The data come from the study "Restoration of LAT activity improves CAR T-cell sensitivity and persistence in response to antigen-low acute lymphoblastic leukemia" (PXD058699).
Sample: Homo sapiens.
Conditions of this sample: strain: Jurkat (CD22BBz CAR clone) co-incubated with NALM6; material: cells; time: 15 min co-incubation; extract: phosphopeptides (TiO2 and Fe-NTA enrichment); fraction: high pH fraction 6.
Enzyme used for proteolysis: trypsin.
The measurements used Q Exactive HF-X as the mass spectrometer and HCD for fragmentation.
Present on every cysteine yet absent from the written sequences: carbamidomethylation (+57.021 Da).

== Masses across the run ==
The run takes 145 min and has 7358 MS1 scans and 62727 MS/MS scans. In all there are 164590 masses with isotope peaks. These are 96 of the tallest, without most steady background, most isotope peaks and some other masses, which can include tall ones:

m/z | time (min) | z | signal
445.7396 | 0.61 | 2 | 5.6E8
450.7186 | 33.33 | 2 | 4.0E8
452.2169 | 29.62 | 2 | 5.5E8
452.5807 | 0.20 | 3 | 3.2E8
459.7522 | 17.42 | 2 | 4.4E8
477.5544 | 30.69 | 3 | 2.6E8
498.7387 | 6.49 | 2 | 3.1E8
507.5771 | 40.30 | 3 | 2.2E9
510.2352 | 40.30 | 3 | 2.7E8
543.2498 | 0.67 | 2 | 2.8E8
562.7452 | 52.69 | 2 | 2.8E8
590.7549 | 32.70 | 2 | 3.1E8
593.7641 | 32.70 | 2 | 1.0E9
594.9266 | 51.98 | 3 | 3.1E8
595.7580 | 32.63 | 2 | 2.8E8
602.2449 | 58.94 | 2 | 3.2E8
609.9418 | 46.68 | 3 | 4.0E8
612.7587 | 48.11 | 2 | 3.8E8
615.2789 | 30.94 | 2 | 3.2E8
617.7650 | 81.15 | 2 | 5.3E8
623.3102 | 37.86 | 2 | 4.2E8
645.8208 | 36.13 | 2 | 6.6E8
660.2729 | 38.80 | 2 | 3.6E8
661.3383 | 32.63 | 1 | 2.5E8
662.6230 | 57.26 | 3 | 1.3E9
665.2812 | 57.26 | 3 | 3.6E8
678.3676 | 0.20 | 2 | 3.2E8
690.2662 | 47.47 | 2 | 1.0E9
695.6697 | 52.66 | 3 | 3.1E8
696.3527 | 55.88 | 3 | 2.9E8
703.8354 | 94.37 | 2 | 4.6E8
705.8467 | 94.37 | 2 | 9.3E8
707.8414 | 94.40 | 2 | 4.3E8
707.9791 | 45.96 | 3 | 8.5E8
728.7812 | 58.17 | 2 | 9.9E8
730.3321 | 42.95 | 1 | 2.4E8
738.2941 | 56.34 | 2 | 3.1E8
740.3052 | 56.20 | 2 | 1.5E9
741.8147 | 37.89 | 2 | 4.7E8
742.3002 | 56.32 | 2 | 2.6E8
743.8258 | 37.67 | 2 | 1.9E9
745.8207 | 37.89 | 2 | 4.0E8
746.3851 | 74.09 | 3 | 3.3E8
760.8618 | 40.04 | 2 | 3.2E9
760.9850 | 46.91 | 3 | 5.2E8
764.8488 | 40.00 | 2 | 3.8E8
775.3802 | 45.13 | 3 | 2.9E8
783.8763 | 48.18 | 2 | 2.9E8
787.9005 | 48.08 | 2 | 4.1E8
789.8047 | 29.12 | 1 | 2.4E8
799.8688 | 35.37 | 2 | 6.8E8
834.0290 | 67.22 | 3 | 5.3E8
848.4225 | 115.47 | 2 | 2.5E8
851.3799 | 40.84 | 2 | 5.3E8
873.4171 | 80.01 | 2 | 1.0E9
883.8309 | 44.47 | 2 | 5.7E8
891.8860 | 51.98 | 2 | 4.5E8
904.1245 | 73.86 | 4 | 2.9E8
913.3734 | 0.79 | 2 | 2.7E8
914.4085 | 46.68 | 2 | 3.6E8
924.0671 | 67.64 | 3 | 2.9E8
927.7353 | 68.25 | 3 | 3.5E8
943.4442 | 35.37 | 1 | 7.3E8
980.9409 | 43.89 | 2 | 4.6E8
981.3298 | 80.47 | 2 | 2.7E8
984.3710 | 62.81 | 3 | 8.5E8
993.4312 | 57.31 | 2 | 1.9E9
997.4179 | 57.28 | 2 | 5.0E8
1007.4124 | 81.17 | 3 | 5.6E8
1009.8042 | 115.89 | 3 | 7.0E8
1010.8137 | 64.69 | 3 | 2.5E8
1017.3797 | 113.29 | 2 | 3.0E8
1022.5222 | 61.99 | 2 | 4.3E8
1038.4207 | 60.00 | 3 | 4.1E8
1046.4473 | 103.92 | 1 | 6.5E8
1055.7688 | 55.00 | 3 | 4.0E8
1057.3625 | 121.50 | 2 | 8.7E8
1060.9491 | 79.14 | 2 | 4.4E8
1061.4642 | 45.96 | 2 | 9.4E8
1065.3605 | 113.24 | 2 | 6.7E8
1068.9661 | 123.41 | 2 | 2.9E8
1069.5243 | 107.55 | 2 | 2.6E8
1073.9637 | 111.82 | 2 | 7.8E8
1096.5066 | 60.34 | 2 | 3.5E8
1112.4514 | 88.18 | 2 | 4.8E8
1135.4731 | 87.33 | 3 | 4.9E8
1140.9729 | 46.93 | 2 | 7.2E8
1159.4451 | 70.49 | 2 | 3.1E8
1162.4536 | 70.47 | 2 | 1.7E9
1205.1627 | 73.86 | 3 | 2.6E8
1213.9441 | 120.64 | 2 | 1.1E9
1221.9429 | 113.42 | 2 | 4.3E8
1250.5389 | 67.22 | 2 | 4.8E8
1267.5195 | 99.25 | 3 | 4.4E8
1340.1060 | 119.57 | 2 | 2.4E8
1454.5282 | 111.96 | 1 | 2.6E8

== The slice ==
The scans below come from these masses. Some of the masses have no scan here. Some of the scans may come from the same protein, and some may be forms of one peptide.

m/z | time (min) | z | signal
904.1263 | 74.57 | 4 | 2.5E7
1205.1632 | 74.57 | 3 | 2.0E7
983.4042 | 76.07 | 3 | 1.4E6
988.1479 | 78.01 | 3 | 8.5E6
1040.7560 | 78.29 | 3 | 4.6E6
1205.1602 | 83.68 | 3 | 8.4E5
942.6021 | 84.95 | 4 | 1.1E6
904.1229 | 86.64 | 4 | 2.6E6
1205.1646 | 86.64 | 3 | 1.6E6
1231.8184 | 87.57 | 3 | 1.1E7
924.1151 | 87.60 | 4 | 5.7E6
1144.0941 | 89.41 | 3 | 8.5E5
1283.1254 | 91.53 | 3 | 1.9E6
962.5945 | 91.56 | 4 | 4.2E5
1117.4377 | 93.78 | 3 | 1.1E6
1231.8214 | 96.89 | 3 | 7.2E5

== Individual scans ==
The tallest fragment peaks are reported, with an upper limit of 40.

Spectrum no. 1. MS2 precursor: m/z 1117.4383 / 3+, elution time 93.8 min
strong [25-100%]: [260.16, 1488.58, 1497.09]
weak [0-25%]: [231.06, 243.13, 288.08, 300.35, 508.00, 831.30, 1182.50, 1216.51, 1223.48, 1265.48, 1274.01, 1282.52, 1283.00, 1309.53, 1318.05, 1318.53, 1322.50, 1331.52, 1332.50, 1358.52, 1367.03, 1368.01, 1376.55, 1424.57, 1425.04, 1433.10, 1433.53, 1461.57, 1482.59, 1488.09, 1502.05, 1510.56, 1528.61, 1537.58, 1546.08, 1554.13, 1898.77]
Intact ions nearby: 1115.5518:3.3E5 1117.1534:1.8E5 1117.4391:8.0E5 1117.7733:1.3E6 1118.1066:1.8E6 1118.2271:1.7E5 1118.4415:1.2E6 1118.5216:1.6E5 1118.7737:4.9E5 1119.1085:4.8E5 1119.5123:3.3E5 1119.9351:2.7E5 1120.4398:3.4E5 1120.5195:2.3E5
Plausible peptides:
1) DDGDEEGLLTHSEEELEHS[Phospho]QDTDADDGALQ	more likely than not
2) DDGDEEGLLTHSEEELEHSQDT[Phospho]DADDGALQ	less likely
3) DDGDEEGLLTHS[Phospho]EEELEHSQDTDADDGALQ	less likely
These differ only in where the modification sits.
Protein: RNA-binding protein Raly (RALY, Q9UKM9)
Explained peaks, taking the likeliest candidate: 231.06 (b2), 243.13 (y2-NH3), 260.16 (y2), 288.08 (b3), 831.30 (b8), 1182.50 (b11), 1223.48 (b21^2), 1265.48 (b22-NH3^2), 1274.01 (b22^2), 1282.52 (b23-H3PO4^2), 1318.05 (b24-H3PO4^2), 1322.50 (b23-H2O^2), 1331.52 (b23^2), 1358.52 (b24-NH3^2), 1367.03 (b24^2), 1461.57 (b27-H3PO4^2), 1497.09 (b28-H3PO4^2), 1502.05 (b27-NH3^2), 1510.56 (b27^2), 1537.58 (b28-NH3^2), 1546.08 (b28^2), 1898.77 (b17)

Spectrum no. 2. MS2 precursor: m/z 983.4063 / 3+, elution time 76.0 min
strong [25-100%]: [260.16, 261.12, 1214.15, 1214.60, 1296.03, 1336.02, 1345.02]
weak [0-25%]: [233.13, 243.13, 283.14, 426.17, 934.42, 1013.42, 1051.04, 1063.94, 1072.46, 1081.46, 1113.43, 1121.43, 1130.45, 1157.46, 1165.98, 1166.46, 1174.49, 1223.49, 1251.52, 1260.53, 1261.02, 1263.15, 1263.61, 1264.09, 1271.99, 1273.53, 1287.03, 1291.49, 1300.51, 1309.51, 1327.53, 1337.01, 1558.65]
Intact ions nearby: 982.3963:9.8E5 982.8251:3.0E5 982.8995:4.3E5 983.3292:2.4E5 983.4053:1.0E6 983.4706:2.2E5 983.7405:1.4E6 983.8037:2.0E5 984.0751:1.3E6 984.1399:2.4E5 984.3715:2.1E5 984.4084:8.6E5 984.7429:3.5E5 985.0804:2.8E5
Plausible peptides:
1) EEGLLTHS[Phospho]EEELEHSQDTDADDGALQ	less likely
2) EEGLLT[Phospho]HSEEELEHSQDTDADDGALQ	less likely
3) EEGLLTHSEEELEHS[Phospho]QDTDADDGALQ	less likely
These differ only in where the modification sits.
Protein: RNA-binding protein Raly (RALY, Q9UKM9), if the peptide is right
Explained peaks, taking the likeliest candidate: 243.13 (y2-NH3), 260.16 (y2), 1013.42 (b17-H2O^2), 1063.94 (b18-H2O^2), 1081.46 (b19-H3PO4^2), 1121.43 (b19-H2O^2), 1130.45 (b19^2), 1157.46 (b20-NH3^2), 1165.98 (b20^2), 1174.49 (b21-H3PO4^2), 1223.49 (b21^2), 1251.52 (y22-H2O^2), 1260.53 (y22^2), 1271.99 (b22-H2O^2), 1296.03 (b24-H3PO4^2), 1300.51 (b23-H2O^2), 1309.51 (b23^2), 1336.02 (b24-H2O^2), 1345.02 (b24^2), 1558.65 (b13-H2O)

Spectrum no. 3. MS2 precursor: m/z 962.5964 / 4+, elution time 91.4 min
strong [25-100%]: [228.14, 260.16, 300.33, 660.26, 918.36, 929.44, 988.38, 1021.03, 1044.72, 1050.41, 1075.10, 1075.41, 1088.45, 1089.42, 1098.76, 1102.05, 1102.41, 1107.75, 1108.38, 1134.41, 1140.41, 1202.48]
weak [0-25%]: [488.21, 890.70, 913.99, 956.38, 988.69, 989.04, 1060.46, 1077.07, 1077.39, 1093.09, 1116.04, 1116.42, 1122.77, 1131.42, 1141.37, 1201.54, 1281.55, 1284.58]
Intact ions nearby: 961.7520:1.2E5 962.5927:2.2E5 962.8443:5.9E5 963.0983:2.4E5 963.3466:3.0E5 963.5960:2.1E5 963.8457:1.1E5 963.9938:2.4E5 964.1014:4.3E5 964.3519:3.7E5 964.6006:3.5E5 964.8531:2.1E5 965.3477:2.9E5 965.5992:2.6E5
Plausible peptides:
1) TRDDGDEEGLLT[Phospho]HS[Phospho]EEELEHS[Phospho]QDT[Phospho]DADDGALQ	highly likely
Protein: RNA-binding protein Raly (RALY, Q9UKM9)
Explained peaks: 260.16 (y2), 488.21 (b4), 660.26 (b6), 918.36 (b8), 988.38 (b17-H3PO4^2), 1060.46 (a10), 1077.39 (b26^3), 1088.45 (b10), 1201.54 (b11), 1284.58 (b12-H3PO4)

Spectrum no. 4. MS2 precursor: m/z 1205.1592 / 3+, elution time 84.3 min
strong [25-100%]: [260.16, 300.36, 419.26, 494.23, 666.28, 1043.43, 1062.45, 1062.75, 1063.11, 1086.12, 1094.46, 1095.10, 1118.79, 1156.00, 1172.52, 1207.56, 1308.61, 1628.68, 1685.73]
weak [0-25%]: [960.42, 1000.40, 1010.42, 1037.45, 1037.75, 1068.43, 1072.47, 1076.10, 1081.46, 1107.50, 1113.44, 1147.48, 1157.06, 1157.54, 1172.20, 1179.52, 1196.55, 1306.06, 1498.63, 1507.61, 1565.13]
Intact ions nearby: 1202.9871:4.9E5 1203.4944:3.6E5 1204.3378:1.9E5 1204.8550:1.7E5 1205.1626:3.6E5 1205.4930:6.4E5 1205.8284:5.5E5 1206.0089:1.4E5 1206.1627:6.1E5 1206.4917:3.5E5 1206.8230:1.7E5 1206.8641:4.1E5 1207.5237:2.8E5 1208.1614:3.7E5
Plausible peptides:
1) TR[Label:13C(6)]DDGDEEGLLTHS[Phospho]EEELEHSQDTDADDGALQ	about even
2) TR[Label:13C(6)]DDGDEEGLLTHSEEELEHS[Phospho]QDTDADDGALQ	less likely
These differ only in where the modification sits.
Protein: RNA-binding protein Raly (RALY, Q9UKM9)
Explained peaks, taking the likeliest candidate: 260.16 (y2), 494.23 (b4), 666.28 (b6), 1000.40 (b17^2), 1072.47 (b19-H3PO4^2), 1094.46 (b10), 1172.52 (precursor-H3PO4^3), 1207.56 (b11), 1306.06 (b23-H3PO4^2), 1308.61 (b12), 1498.63 (b26^2), 1628.68 (b30-H3PO4^2)

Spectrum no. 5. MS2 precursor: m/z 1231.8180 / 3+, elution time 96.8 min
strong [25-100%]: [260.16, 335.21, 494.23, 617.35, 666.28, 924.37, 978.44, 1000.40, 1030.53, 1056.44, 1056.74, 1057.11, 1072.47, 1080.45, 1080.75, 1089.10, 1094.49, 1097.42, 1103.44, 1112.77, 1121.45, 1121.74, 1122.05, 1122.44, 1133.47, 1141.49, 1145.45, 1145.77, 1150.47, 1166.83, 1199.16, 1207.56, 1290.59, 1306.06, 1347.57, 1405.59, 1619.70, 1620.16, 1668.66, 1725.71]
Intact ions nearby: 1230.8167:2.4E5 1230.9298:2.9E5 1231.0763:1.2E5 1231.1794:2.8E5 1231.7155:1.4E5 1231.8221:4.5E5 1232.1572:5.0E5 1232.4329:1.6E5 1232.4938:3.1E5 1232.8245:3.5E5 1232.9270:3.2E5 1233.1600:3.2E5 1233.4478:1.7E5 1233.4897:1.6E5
Plausible peptides:
1) TR[Label:13C(6)]DDGDEEGLLT[Phospho]HSEEELEHSQDT[Phospho]DADDGALQ	about even
2) TR[Label:13C(6)]DDGDEEGLLTHS[Phospho]EEELEHSQDT[Phospho]DADDGALQ	less likely
3) TR[Label:13C(6)]DDGDEEGLLT[Phospho]HSEEELEHS[Phospho]QDTDADDGALQ	less likely
4) TR[Label:13C(6)]DDGDEEGLLTHS[Phospho]EEELEHS[Phospho]QDTDADDGALQ	less likely
These differ only in where the modification sits.
Protein: RNA-binding protein Raly (RALY, Q9UKM9)
Explained peaks, taking the likeliest candidate: 260.16 (y2), 494.23 (b4), 666.28 (b6), 924.37 (b8), 1000.40 (b17^2), 1072.47 (b19-H3PO4^2), 1094.49 (b10), 1121.45 (b19^2), 1199.16 (precursor-H3PO4^3), 1207.56 (b11), 1290.59 (b12-H3PO4), 1306.06 (b23-H3PO4^2), 1668.66 (b30-H3PO4^2), 1725.71 (y16-H3PO4)

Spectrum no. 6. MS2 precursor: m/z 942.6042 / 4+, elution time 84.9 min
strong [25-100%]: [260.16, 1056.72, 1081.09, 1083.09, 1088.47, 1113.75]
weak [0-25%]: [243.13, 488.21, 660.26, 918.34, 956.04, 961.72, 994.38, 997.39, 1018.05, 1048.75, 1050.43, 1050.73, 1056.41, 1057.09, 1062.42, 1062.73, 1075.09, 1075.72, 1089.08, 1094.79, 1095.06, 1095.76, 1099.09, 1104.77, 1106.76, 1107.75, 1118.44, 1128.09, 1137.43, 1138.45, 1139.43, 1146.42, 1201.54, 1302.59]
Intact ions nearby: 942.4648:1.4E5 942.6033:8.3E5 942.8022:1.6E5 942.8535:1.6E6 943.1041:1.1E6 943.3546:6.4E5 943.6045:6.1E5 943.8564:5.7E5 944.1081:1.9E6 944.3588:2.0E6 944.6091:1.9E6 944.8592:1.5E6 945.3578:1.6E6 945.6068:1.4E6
Against scan 3, this peptide measures about 79.97 Da lighter. The peaks in common include that scan's b4, b6, b8, b11 and y2. Shifted by that mass, divided by the ion's charge: scan 3's b26^3 to 1050.73.
Plausible peptides:
1) TRDDGDEEGLLTHS[Phospho]EEELEHS[Phospho]QDT[Phospho]DADDGALQ	more likely than not
2) TRDDGDEEGLLT[Phospho]HSEEELEHS[Phospho]QDT[Phospho]DADDGALQ	less likely
These differ only in where the modification sits.
Protein: RNA-binding protein Raly (RALY, Q9UKM9), if the peptide is right
Explained peaks, taking the likeliest candidate: 243.13 (y2-NH3), 260.16 (y2), 488.21 (b4), 660.26 (b6), 918.34 (b8), 997.39 (b17^2), 1050.73 (b26^3), 1118.44 (b19^2), 1146.42 (b29^3), 1201.54 (b11), 1302.59 (b12)

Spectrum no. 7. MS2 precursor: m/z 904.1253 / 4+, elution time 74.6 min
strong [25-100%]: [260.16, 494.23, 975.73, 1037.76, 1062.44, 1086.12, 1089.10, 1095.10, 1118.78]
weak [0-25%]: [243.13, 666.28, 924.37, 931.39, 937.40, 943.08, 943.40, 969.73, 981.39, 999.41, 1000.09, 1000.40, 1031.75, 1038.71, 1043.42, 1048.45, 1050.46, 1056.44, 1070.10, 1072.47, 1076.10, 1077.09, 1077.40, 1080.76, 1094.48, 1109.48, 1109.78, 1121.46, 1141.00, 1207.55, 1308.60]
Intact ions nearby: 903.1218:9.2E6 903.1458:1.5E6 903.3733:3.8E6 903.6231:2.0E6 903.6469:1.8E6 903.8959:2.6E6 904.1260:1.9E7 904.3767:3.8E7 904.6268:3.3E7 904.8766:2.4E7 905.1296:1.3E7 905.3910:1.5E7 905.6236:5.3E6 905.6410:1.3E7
Plausible peptides:
1) TR[Label:13C(6)]DDGDEEGLLTHS[Phospho]EEELEHSQDTDADDGALQ	highly likely
Protein: RNA-binding protein Raly (RALY, Q9UKM9)
Explained peaks: 243.13 (y2-NH3), 260.16 (y2), 494.23 (b4), 666.28 (b6), 924.37 (b8), 937.40 (b24^3), 975.73 (b25^3), 981.39 (b9), 999.41 (b26^3), 1000.40 (b17^2), 1037.76 (b27^3), 1072.47 (b19-H3PO4^2), 1076.10 (b28^3), 1094.48 (b10), 1095.10 (b29^3), 1118.78 (b30^3), 1121.46 (b19^2), 1141.00 (b20-H3PO4^2), 1207.55 (b11), 1308.60 (b12)

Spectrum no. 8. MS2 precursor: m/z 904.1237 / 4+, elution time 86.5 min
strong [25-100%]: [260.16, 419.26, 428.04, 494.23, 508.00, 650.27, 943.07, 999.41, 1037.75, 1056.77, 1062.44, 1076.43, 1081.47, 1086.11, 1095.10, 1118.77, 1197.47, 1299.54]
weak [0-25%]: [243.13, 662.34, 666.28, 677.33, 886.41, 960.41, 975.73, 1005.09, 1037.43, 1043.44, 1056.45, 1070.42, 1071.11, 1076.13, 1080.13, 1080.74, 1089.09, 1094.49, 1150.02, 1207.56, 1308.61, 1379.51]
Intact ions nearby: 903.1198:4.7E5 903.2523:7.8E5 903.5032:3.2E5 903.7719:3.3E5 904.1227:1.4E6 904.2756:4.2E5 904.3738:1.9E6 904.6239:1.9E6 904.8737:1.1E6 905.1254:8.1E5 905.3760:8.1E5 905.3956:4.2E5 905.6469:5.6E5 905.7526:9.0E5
Plausible peptides:
1) TR[Label:13C(6)]DDGDEEGLLTHSEEELEHS[Phospho]QDTDADDGALQ	about even
2) TR[Label:13C(6)]DDGDEEGLLTHSEEELEHSQDT[Phospho]DADDGALQ	about even
These differ only in where the modification sits.
Protein: RNA-binding protein Raly (RALY, Q9UKM9)
Explained peaks, taking the likeliest candidate: 243.13 (y2-NH3), 260.16 (y2), 494.23 (b4), 666.28 (b6), 960.41 (b17^2), 975.73 (b25^3), 999.41 (b26^3), 1037.75 (b27^3), 1081.47 (b19^2), 1095.10 (b29^3), 1118.77 (b30^3), 1150.02 (b20^2), 1207.56 (b11), 1308.61 (b12)

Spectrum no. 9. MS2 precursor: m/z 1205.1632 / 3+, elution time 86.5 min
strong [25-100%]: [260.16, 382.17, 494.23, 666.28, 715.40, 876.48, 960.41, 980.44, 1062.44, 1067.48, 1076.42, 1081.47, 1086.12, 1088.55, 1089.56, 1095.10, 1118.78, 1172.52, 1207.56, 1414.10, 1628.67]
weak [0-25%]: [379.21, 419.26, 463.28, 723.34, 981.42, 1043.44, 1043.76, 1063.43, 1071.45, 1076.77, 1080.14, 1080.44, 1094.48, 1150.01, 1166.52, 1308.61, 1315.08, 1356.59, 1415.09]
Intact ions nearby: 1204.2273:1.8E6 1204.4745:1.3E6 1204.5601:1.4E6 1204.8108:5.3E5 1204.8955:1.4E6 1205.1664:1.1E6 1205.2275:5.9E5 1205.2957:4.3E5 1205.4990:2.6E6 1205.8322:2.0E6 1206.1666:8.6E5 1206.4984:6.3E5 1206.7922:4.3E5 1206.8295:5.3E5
The same neutral mass as scan 7, in a different charge state, but 12 min later. A modification may sit on another residue here, which would move the fragments between the two sites. Recurring here: scan 7's b4, b6, b10, b11, b12 and y2.
Plausible peptides:
1) TR[Label:13C(6)]DDGDEEGLLTHSEEELEHSQDT[Phospho]DADDGALQ	more likely than not
2) TR[Label:13C(6)]DDGDEEGLLTHSEEELEHS[Phospho]QDTDADDGALQ	less likely
These differ only in where the modification sits.
Protein: RNA-binding protein Raly (RALY, Q9UKM9)
Explained peaks, taking the likeliest candidate: 260.16 (y2), 379.21 (b3), 494.23 (b4), 666.28 (b6), 723.34 (b13^2), 960.41 (b17^2), 1081.47 (b19^2), 1094.48 (b10), 1150.01 (b20^2), 1172.52 (precursor-H3PO4^3), 1207.56 (b11), 1308.61 (b12), 1315.08 (b23^2), 1356.59 (b24-H3PO4^2), 1414.10 (b25-H3PO4^2), 1628.67 (b30-H3PO4^2)

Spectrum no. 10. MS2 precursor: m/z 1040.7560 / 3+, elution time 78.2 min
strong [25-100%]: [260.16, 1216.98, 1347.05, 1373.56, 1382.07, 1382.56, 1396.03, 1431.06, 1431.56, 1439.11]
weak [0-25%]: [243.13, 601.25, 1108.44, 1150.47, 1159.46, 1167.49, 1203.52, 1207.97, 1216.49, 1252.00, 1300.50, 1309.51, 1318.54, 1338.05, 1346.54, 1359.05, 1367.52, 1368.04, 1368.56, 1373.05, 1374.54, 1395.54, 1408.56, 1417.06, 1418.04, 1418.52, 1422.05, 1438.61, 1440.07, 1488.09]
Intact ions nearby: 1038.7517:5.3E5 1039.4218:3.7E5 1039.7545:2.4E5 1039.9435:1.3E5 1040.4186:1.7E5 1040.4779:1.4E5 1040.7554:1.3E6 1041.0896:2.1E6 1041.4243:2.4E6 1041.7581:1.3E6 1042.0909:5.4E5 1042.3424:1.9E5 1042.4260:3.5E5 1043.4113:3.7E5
Plausible peptides:
1) GDEEGLLTHS[Phospho]EEELEHSQDTDADDGALQ	about even
2) GDEEGLLT[Phospho]HSEEELEHSQDTDADDGALQ	less likely
3) GDEEGLLTHSEEELEHS[Phospho]QDTDADDGALQ	less likely
These differ only in where the modification sits.
Protein: RNA-binding protein Raly (RALY, Q9UKM9)
Explained peaks, taking the likeliest candidate: 243.13 (y2-NH3), 260.16 (y2), 601.25 (b6), 1108.44 (b19^2), 1167.49 (b21-H3PO4^2), 1207.97 (b21-NH3^2), 1216.49 (b21^2), 1252.00 (b22^2), 1300.50 (b23-H2O^2), 1309.51 (b23^2), 1346.54 (b25-H3PO4^2), 1347.05 (b25-H3PO4^2 isotope), 1382.07 (b26-H3PO4^2), 1382.56 (b26-H3PO4^2 isotope), 1395.54 (b25^2), 1396.03 (b25^2 isotope), 1422.05 (b26-H2O^2), 1431.06 (b26^2), 1431.56 (b26^2 isotope), 1438.61 (b27-H3PO4^2), 1439.11 (b27-H3PO4^2 isotope)

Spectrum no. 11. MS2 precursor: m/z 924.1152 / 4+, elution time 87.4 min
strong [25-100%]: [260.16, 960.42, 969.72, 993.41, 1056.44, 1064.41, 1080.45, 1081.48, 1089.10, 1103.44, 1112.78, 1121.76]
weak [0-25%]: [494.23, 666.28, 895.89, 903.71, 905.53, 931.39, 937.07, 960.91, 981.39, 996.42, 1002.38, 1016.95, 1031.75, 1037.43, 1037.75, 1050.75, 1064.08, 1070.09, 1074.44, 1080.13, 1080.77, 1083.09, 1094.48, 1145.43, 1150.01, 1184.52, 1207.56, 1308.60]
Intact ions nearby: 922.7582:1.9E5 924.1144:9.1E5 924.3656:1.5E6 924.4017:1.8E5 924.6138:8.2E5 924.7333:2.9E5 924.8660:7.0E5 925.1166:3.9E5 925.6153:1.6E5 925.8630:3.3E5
Against scan 7, this peptide measures about 79.96 Da heavier. Recurring here: that scan's b4, b6, b9, b10, b11, b12 and y2. Shifted by that mass, divided by the ion's charge: that scan's b25^3 to 1002.38, b27^3 to 1064.41, b29^3 to 1121.76, b30^3 to 1145.43.
Plausible peptides:
1) TR[Label:13C(6)]DDGDEEGLLTHSEEELEHS[Phospho]QDT[Phospho]DADDGALQ	almost certain
Protein: RNA-binding protein Raly (RALY, Q9UKM9)
Explained peaks: 260.16 (y2), 494.23 (b4), 666.28 (b6), 895.89 (b16^2), 903.71 (b23^3), 960.42 (b17^2), 981.39 (b9), 1002.38 (b25^3), 1016.95 (b18^2), 1064.41 (b27^3), 1081.48 (b19^2), 1094.48 (b10), 1121.76 (b29^3), 1145.43 (b30^3), 1150.01 (b20^2), 1184.52 (b21-H3PO4^2), 1207.56 (b11), 1308.60 (b12)

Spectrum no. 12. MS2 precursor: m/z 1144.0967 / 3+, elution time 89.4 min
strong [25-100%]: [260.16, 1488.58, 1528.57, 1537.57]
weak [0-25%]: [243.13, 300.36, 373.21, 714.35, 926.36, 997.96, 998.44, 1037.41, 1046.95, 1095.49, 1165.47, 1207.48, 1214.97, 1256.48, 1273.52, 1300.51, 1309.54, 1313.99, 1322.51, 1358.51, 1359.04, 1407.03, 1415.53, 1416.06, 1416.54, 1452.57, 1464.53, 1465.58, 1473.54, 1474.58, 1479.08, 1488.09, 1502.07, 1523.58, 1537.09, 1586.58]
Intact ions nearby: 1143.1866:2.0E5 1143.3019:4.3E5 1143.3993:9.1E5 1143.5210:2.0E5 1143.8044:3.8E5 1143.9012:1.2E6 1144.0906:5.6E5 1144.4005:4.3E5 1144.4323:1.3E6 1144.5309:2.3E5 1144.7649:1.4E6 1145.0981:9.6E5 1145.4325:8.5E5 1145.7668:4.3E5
Plausible peptides:
1) DDGDEEGLLTHS[Phospho]EEELEHS[Phospho]QDTDADDGALQ	less likely
2) DDGDEEGLLT[Phospho]HSEEELEHS[Phospho]QDTDADDGALQ	less likely
3) DDGDEEGLLT[Phospho]HS[Phospho]EEELEHSQDTDADDGALQ	less likely
4) DDGDEEGLLTHS[Phospho]EEELEHSQDT[Phospho]DADDGALQ	less likely
These differ only in where the modification sits.
Protein: RNA-binding protein Raly (RALY, Q9UKM9), if the peptide is right
Explained peaks, taking the likeliest candidate: 243.13 (y2-NH3), 1300.51 (y22^2), 1313.99 (b22^2), 1407.03 (b24^2), 1464.53 (b25^2), 1537.09 (b28-H3PO4^2)

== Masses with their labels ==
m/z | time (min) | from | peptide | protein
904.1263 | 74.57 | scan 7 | TR[Label:13C(6)]DDGDEEGLLTHS[Phospho]EEELEHSQDTDADDGALQ | RALY
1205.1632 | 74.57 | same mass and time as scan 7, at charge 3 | TR[Label:13C(6)]DDGDEEGLLTHS[Phospho]EEELEHSQDTDADDGALQ | RALY
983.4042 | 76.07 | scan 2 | EEGLLTHS[Phospho]EEELEHSQDTDADDGALQ (only a guess) | RALY, if the peptide is right
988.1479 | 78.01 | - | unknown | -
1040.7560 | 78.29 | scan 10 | GDEEGLLTHS[Phospho]EEELEHSQDTDADDGALQ (site uncertain) | RALY
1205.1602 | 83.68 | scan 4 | TR[Label:13C(6)]DDGDEEGLLTHS[Phospho]EEELEHSQDTDADDGALQ (site uncertain) | RALY
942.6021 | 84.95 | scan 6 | TRDDGDEEGLLTHS[Phospho]EEELEHS[Phospho]QDT[Phospho]DADDGALQ (uncertain) | RALY, if the peptide is right
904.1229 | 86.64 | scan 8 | TR[Label:13C(6)]DDGDEEGLLTHSEEELEHS[Phospho]QDTDADDGALQ (site uncertain) | RALY
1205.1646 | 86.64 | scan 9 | TR[Label:13C(6)]DDGDEEGLLTHSEEELEHSQDT[Phospho]DADDGALQ (site uncertain) | RALY
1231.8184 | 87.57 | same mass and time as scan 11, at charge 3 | TR[Label:13C(6)]DDGDEEGLLTHSEEELEHS[Phospho]QDT[Phospho]DADDGALQ | RALY
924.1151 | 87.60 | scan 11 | TR[Label:13C(6)]DDGDEEGLLTHSEEELEHS[Phospho]QDT[Phospho]DADDGALQ | RALY
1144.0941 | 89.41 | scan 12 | DDGDEEGLLTHS[Phospho]EEELEHS[Phospho]QDTDADDGALQ (only a guess) | RALY, if the peptide is right
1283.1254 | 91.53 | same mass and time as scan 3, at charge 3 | TRDDGDEEGLLT[Phospho]HS[Phospho]EEELEHS[Phospho]QDT[Phospho]DADDGALQ | RALY
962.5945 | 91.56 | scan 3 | TRDDGDEEGLLT[Phospho]HS[Phospho]EEELEHS[Phospho]QDT[Phospho]DADDGALQ | RALY
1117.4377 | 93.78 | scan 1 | DDGDEEGLLTHSEEELEHS[Phospho]QDTDADDGALQ (site uncertain) | RALY
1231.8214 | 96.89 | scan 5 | TR[Label:13C(6)]DDGDEEGLLT[Phospho]HSEEELEHSQDT[Phospho]DADDGALQ (site uncertain) | RALY

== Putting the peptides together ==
- Scans 1, 3, 4, 5, 7, 8, 9, 10 and 11: 3 peptides of RNA-binding protein Raly (RALY, Q9UKM9). These scans cover residues 275-306 of its 306 residues. Scans 2, 6 and 12 may belong here too.